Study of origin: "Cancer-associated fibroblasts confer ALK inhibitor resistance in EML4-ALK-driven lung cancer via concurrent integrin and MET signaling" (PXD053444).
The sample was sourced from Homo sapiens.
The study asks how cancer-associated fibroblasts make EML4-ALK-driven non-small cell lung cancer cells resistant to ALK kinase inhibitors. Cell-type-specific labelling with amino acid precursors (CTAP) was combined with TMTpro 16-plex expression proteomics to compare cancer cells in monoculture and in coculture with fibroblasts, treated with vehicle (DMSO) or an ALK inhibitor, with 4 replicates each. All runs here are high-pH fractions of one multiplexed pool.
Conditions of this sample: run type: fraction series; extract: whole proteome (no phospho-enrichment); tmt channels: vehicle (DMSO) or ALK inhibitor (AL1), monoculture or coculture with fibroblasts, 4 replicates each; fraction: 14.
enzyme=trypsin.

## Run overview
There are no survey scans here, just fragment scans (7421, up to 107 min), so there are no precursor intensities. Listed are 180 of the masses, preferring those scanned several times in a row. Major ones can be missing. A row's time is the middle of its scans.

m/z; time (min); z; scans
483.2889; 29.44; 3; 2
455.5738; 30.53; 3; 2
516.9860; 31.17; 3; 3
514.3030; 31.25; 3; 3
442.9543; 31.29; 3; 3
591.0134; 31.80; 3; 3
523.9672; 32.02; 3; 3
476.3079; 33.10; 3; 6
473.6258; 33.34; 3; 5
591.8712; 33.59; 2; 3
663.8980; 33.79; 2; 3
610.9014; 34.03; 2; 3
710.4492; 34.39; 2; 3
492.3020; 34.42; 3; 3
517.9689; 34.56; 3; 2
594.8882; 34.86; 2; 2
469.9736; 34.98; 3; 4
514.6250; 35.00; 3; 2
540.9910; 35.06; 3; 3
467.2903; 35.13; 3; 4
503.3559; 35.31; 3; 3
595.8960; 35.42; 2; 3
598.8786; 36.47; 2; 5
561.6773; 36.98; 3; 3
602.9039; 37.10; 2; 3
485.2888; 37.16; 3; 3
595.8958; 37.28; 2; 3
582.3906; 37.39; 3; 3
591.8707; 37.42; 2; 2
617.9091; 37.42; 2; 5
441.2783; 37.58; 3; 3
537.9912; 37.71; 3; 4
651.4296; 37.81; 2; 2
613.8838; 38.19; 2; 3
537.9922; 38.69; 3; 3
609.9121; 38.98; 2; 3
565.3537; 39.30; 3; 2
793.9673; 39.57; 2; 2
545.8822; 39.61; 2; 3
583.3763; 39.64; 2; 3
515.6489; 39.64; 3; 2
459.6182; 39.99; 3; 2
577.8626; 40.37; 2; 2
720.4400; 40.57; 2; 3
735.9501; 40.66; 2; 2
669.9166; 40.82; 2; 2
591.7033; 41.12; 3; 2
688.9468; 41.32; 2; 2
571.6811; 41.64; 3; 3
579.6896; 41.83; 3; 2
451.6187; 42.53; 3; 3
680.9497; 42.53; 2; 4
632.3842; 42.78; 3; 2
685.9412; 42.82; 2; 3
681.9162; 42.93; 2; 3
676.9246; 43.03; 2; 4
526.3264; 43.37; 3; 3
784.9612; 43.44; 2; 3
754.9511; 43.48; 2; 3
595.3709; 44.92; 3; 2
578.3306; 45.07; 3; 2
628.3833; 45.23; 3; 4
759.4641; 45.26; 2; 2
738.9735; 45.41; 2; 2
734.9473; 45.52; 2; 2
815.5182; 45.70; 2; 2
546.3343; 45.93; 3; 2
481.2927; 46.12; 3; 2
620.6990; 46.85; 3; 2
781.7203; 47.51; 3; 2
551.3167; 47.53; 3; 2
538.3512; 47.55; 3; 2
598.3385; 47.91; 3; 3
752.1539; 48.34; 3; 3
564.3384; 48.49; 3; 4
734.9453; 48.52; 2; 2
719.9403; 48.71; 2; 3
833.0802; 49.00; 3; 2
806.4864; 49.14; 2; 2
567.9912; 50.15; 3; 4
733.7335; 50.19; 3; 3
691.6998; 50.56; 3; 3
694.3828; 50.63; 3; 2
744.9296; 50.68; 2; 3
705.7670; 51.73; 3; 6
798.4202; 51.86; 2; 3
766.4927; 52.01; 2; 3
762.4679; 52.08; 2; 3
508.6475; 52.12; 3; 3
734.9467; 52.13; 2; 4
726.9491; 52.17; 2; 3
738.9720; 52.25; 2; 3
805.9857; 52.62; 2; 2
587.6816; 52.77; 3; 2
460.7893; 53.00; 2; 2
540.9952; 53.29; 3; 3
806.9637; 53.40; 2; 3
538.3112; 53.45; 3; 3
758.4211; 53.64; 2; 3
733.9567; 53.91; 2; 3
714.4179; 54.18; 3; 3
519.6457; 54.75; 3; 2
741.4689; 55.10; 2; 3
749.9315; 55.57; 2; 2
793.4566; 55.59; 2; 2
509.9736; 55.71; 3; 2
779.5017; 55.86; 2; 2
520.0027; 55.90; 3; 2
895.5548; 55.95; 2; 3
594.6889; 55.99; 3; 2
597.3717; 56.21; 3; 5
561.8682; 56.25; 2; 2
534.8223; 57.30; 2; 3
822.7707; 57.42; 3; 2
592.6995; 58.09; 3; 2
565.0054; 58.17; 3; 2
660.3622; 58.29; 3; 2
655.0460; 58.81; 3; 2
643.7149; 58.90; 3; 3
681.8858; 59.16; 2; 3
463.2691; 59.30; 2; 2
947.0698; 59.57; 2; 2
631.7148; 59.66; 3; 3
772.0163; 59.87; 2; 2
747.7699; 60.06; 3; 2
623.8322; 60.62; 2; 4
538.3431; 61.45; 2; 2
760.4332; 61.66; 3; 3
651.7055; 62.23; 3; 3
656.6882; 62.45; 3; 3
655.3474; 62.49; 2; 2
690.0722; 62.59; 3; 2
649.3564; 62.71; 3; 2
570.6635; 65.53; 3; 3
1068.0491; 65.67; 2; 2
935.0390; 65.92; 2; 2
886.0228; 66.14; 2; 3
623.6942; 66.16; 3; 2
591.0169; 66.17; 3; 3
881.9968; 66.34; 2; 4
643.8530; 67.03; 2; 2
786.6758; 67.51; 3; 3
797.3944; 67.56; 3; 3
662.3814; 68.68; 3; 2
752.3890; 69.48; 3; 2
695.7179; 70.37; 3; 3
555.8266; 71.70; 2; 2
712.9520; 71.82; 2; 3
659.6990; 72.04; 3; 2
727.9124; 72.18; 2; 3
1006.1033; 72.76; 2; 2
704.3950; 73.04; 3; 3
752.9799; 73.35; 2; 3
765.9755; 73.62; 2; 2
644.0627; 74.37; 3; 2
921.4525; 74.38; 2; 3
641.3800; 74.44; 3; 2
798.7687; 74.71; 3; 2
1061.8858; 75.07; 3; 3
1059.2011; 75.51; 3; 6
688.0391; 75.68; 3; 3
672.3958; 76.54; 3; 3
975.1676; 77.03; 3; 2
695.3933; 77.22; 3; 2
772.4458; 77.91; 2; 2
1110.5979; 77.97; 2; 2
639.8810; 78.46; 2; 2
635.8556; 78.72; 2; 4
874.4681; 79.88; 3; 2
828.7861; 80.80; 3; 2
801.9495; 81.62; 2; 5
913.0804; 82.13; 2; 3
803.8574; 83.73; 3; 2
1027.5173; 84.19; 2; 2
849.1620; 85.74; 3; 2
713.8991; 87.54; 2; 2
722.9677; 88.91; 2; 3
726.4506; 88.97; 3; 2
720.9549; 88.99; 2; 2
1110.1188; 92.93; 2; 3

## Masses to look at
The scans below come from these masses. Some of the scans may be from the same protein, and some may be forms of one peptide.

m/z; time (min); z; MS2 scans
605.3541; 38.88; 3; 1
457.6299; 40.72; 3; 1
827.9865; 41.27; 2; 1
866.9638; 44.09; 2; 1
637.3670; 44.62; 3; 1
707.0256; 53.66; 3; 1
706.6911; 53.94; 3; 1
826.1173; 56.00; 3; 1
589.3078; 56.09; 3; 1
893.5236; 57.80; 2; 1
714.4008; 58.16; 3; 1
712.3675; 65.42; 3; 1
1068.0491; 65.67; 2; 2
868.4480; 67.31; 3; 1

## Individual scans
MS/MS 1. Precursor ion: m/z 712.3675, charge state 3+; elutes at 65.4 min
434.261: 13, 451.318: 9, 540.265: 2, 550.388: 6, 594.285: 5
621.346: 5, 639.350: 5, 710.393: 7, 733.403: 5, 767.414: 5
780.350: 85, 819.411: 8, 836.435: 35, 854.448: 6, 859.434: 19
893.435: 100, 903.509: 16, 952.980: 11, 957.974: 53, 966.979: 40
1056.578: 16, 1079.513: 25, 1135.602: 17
Peaks accounted for:
ion	m/z
y11	1056.578
b1	434.261
b2	594.285
b4	780.350
b5	893.435
b6	1079.513
b12²⁺	859.434
b15²⁺	966.979
b15-H2O²⁺	957.974
Peptide call: [TMTpro]-EC[Carbamidomethyl]ADLWPRIASNAGSIA
ID confidence: highly likely
Could also be: none
Source protein: Large ribosomal subunit protein uL14 (RPL23, P62829)

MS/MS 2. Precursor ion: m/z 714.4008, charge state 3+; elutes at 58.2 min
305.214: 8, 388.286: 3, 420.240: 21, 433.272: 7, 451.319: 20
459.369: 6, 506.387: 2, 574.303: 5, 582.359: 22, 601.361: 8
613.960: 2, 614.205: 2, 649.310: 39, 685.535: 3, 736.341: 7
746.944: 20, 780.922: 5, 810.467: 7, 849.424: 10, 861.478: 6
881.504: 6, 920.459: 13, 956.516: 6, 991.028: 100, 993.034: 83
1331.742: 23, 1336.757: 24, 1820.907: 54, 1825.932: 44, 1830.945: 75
Peaks accounted for:
ion	m/z
y1	451.319
y2	582.359
y4	810.467
y5	881.504
y11²⁺	746.944
y13²⁺	861.478
b1	420.240
b3	649.310
b4	736.341
b5	849.424
b6	920.459
b8²⁺	574.303
whole tag	305.214
Peptide call: [TMTpro]-DNDSLAARLAVEMK[TMTpro]
ID confidence: almost certain
Could also be: none
Source protein: Delta-1-pyrroline-5-carboxylate synthase (ALDH18A1, P54886)

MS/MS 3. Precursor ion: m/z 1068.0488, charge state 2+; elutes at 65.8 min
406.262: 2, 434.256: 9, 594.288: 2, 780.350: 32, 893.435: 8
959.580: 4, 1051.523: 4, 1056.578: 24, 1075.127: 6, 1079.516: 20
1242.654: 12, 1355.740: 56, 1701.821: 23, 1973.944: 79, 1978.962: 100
The same neutral mass as scan 1, in a different charge state and at about the same time. Recurring here: scan 1's b1, b2, b4, b5, b6 and y11.
Peaks accounted for:
ion	m/z
y11	1056.578
y12	1242.654
y13	1355.740
y16	1701.821
b1	434.256
b2	594.288
b4	780.350
b5	893.435
b6	1079.516
a1	406.262
a6	1051.523
Peptide call: [TMTpro]-EC[Carbamidomethyl]ADLWPRIASNAGSIA
ID confidence: highly likely
Could also be: none
Source protein: Large ribosomal subunit protein uL14 (RPL23, P62829)

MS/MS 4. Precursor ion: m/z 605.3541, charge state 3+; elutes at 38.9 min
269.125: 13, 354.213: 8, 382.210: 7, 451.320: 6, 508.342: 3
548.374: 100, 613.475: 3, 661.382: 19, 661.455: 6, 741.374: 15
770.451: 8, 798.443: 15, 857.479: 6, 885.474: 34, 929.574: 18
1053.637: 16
Peaks accounted for:
ion	m/z
y1	451.320
y2	548.374
y3	661.455
y6	929.574
b4	661.382
b5	798.443
b6	885.474
a5	770.451
a6	857.479
int. PGN	269.125
int. PGNL	382.210
Peptide call: [TMTpro]-GIEGHSPGNLPK[TMTpro]
ID confidence: almost certain
Could also be: none
Source protein: Zinc finger C2HC domain-containing protein 1A (ZC2HC1A, Q96GY0)

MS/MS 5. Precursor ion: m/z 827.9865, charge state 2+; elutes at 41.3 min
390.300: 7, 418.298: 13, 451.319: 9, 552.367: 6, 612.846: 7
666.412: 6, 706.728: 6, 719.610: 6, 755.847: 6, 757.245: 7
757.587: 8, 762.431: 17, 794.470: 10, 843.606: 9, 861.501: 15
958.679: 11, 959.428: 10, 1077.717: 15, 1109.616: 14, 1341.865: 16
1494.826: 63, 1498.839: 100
Peaks accounted for:
ion	m/z
y1	451.319
y2	552.367
y3	666.412
y4	794.470
y7	1109.616
b1	418.298
b4	762.431
b5	861.501
a1	390.300
Peptide call: [TMTpro]-LQSEVQNTK[TMTpro]
ID confidence: almost certain
Could also be: none
Source protein: Uveal autoantigen with coiled-coil domains and ankyrin repeats (UACA, Q9BZF9)

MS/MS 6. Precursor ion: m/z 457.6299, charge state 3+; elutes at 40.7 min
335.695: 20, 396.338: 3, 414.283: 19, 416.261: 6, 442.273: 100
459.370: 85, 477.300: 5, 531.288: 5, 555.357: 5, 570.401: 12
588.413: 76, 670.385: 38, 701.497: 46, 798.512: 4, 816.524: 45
Peaks accounted for:
ion	m/z
y4	442.273
y5	555.357
y6	670.385
y6²⁺	335.695
y9²⁺	477.300
b4	701.497
b5	816.524
b5-H2O	798.512
Peptide call: [TMTpro]-LLLGDLAPVR
ID confidence: more likely than not
Could also be: none
Source protein: ATP-binding cassette sub-family F member 3 (ABCF3, Q9NUQ8), if the peptide is right

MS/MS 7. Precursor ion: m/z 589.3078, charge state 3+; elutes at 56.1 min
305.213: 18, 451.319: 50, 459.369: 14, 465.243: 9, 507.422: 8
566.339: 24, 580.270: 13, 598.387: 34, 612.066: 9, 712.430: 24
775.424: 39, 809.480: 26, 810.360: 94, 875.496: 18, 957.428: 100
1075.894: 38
Peaks accounted for:
ion	m/z
y1	451.319
y2	598.387
y3	712.430
y4	809.480
b1	465.243
b2	580.270
b4	810.360
b5	957.428
whole tag	305.213
Peptide call: [TMTpro]-C[Carbamidomethyl]DTEFPNFK[TMTpro]
ID confidence: almost certain
Could also be: none
Source protein: Replication protein A 70 kDa DNA-binding subunit (RPA1, P27694)

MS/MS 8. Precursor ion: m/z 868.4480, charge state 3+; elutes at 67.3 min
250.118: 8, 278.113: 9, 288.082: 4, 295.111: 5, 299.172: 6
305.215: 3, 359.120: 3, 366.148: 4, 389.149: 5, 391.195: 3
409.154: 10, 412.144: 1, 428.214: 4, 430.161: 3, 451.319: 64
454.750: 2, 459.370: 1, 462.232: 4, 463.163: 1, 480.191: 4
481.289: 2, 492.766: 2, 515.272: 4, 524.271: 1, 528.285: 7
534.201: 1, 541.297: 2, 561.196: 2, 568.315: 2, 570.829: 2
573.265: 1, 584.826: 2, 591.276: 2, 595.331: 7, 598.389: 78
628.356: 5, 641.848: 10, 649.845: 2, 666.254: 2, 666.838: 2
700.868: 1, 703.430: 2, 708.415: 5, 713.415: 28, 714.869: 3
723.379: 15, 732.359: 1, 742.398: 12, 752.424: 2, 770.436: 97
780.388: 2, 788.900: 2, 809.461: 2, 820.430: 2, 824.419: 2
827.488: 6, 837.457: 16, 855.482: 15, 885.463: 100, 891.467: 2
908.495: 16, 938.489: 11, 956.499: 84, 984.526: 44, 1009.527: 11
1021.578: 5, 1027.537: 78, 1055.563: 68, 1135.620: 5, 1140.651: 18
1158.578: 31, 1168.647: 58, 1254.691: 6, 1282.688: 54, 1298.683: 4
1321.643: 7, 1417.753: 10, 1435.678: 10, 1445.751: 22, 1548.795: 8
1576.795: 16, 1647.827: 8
Peaks accounted for:
ion	m/z
y1	451.319
y2	598.389
y3	713.415
y4	770.436
y5	885.463
y6	956.499
y7	1027.537
y8	1158.578
y9	1321.643
y10	1435.678
b4	515.272
b5	628.356
b6	742.398
b7	855.482
b8	984.526
b8²⁺	492.766
b9	1055.563
b9²⁺	528.285
b10	1168.647
b10²⁺	584.826
b11	1282.688
b11²⁺	641.848
b12	1445.751
b12²⁺	723.379
b13	1576.795
b13²⁺	788.900
b14	1647.827
b14²⁺	824.419
y4-H2O	752.424
y6-H2O	938.489
y7-H2O	1009.527
b12-NH3²⁺	714.869
b13-NH3²⁺	780.388
a7	827.488
a10	1140.651
a11	1254.691
a12	1417.753
a13	1548.795
int. NY-CO	250.118
int. NY	278.113
int. DGD	288.082
int. YM	295.111
int. AIN	299.172
int. ADGD	359.120
int. YMA	366.148
int. MAAD	389.149
int. INY	391.195
int. NYM	409.154
int. NLEA	428.214
int. AINY	462.232
int. NYMA	480.191
int. PNRL	481.289
int. PNRLN	595.331
int. PNRLNL	708.415
whole tag	305.215
Peptide call: FPNRLNLEAINYMAADGDFK[TMTpro]
ID confidence: almost certain
Could also be: none
Source protein: Galectin-1 (LGALS1, P09382)

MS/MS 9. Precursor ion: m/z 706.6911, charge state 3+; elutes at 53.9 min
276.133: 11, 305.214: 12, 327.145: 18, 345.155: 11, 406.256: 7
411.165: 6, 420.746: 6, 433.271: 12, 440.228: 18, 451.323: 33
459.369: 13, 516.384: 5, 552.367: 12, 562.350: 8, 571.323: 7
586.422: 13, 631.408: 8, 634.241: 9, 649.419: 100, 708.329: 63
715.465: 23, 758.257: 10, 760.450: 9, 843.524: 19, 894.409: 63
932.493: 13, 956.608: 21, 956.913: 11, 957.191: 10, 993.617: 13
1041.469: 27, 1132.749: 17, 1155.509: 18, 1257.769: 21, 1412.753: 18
Peaks accounted for:
ion	m/z
y1	451.323
y2	552.367
y3	649.419
b1	433.271
b3	708.329
b4	894.409
b5	1041.469
y3-H2O	631.408
y4-NH3	760.450
y6-NH3	932.493
int. FQ	276.133
whole tag	305.214
Peptide call: [TMTpro]-QC[Carbamidomethyl]DWFQGDQPTK[TMTpro]
ID confidence: almost certain
Could also be: none
Source protein: Collagen alpha-3(VI) chain (COL6A3, P12111)

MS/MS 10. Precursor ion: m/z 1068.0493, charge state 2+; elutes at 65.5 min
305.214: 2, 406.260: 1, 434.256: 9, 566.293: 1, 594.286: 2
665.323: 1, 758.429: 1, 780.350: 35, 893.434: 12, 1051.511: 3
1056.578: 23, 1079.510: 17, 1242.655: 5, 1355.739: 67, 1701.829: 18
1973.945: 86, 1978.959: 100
The same precursor as scan 3 and at about the same time. Recurring here: that scan's b2, b4, b5, b6, y11, y12, y13 and y16.
Peaks accounted for:
ion	m/z
y11	1056.578
y12	1242.655
y13	1355.739
y16	1701.829
b1	434.256
b2	594.286
b3	665.323
b4	780.350
b5	893.434
b6	1079.510
a1	406.260
a2	566.293
a6	1051.511
whole tag	305.214
Peptide call: [TMTpro]-EC[Carbamidomethyl]ADLWPRIASNAGSIA
ID confidence: highly likely
Could also be: none
Source protein: Large ribosomal subunit protein uL14 (RPL23, P62829)

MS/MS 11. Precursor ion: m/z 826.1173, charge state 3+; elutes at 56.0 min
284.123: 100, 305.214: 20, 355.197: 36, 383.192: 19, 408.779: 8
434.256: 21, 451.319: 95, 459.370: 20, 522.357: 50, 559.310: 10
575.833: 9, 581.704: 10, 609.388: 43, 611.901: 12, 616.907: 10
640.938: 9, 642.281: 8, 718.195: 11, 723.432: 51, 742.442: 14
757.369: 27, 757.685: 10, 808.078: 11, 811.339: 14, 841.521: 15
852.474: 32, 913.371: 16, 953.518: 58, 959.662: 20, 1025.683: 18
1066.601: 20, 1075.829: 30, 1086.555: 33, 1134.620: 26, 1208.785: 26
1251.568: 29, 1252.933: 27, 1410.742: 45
Peaks accounted for:
ion	m/z
y1	451.319
y2	522.357
y3	609.388
y4	723.432
y5	852.474
y6	953.518
y7	1066.601
b7	1134.620
b9	1410.742
whole tag	305.214
Peptide call: [TMTpro]-MSREVQVFEITENSAK[TMTpro]
ID confidence: almost certain
Could also be: none
Source protein: Collagen alpha-3(VI) chain (COL6A3, P12111)

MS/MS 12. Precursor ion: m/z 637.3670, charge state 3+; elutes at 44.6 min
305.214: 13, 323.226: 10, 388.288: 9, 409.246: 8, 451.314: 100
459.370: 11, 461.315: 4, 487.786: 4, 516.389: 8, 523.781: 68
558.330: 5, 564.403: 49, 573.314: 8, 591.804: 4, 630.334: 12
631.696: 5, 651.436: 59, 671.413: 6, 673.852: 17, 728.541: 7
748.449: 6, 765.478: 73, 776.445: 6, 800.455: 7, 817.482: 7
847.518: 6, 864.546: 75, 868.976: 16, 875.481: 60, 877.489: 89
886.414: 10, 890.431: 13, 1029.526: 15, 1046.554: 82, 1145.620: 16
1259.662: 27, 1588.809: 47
Peaks accounted for:
ion	m/z
y2	564.403
y3	651.436
y4	765.478
y5	864.546
b1	461.315
b4	817.482
b4²⁺	409.246
b6	1046.554
b6²⁺	523.781
b7	1145.620
b7²⁺	573.314
b8	1259.662
b8²⁺	630.334
b9²⁺	673.852
y4-NH3	748.449
y5-NH3	847.518
b2-NH3	558.330
b3-NH3	671.413
b4-NH3	800.455
b6-NH3	1029.526
precursor-NH3³⁺	631.696
whole tag	305.214
Peptide call: [TMTpro]-RNLENDVNSLK[TMTpro]
ID confidence: almost certain
Could also be: none
Source protein: Rho-associated protein kinase 2 (ROCK2, O75116)

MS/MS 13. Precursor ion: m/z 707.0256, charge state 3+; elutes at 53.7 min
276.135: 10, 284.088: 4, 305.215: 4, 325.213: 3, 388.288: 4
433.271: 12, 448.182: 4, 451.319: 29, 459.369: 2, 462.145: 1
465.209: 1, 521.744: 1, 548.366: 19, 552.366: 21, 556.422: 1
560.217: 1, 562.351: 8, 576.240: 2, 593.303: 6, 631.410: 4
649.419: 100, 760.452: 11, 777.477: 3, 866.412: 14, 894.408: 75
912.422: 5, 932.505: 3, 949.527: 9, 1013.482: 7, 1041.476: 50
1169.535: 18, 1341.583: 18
Peaks accounted for:
ion	m/z
y1	451.319
y2	552.366
y3	649.419
y3²⁺	325.213
y4	777.477
y6	949.527
b1	433.271
b2	593.303
b4	894.408
b5	1041.476
b6	1169.535
b8	1341.583
y3-H2O	631.410
y4-NH3	760.452
y6-NH3	932.505
a4	866.412
a5	1013.482
int. FQ	276.135
int. FQGD	448.182
int. C[Carbamidomethyl]DW	462.145
whole tag	305.215
Peptide call: [TMTpro]-QC[Carbamidomethyl]DWFQGDQPTK[TMTpro] picked at isotope +1
ID confidence: almost certain
Could also be: none
Source protein: Collagen alpha-3(VI) chain (COL6A3, P12111)

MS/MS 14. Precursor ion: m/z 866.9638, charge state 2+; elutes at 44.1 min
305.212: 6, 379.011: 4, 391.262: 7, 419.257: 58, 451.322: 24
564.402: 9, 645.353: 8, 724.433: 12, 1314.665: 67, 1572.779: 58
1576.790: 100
Peaks accounted for:
ion	m/z
y1	451.322
y2	564.402
y3	724.433
y8	1314.665
b1	419.257
b3	645.353
a1	391.262
whole tag	305.212
Peptide call: [TMTpro]-NPESNYC[Carbamidomethyl]LK[TMTpro]
ID confidence: almost certain
Could also be: none
Source protein: All-trans-retinol dehydrogenase [NAD(+)] ADH1B (ADH1B, P00325) (or a close relative)

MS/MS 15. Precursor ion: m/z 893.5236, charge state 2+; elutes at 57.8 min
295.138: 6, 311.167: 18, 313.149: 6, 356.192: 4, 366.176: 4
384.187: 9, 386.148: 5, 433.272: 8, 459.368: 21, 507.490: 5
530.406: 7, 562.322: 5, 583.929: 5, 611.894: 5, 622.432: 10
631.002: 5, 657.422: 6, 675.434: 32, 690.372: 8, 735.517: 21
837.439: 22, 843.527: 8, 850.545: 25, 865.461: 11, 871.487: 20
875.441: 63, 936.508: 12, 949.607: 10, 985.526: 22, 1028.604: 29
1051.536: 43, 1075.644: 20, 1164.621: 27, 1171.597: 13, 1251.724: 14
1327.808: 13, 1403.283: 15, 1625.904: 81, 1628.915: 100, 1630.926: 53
Peaks accounted for: no assignments
Peptide call: none found

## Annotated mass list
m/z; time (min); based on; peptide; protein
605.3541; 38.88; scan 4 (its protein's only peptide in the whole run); [TMTpro]-GIEGHSPGNLPK[TMTpro]; ZC2HC1A (rests on one peptide)
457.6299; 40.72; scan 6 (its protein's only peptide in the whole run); [TMTpro]-LLLGDLAPVR (uncertain); ABCF3, if the peptide is right (rests on one peptide)
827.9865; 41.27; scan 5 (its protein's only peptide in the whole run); [TMTpro]-LQSEVQNTK[TMTpro]; UACA (rests on one peptide)
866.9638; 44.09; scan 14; [TMTpro]-NPESNYC[Carbamidomethyl]LK[TMTpro]; ADH1B (or a close relative)
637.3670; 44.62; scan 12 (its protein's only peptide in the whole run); [TMTpro]-RNLENDVNSLK[TMTpro]; ROCK2 (rests on one peptide)
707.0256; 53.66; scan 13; [TMTpro]-QC[Carbamidomethyl]DWFQGDQPTK[TMTpro] picked at isotope +1; COL6A3
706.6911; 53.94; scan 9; [TMTpro]-QC[Carbamidomethyl]DWFQGDQPTK[TMTpro]; COL6A3
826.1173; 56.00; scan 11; [TMTpro]-MSREVQVFEITENSAK[TMTpro]; COL6A3
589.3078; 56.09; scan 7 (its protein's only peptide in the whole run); [TMTpro]-C[Carbamidomethyl]DTEFPNFK[TMTpro]; RPA1 (rests on one peptide)
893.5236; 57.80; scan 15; no label; -
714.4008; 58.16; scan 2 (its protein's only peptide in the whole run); [TMTpro]-DNDSLAARLAVEMK[TMTpro]; ALDH18A1 (rests on one peptide)
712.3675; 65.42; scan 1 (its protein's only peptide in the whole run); [TMTpro]-EC[Carbamidomethyl]ADLWPRIASNAGSIA; RPL23 (rests on one peptide)
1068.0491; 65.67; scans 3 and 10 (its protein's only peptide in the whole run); [TMTpro]-EC[Carbamidomethyl]ADLWPRIASNAGSIA; RPL23 (rests on one peptide)
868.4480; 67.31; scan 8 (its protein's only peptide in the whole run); FPNRLNLEAINYMAADGDFK[TMTpro]; LGALS1 (rests on one peptide)

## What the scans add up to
- Scans 9, 11 and 13: 2 peptides of Collagen alpha-3(VI) chain (COL6A3, P12111). These scans cover residues 2835-2846 and 2991-3006 of its 3177 residues.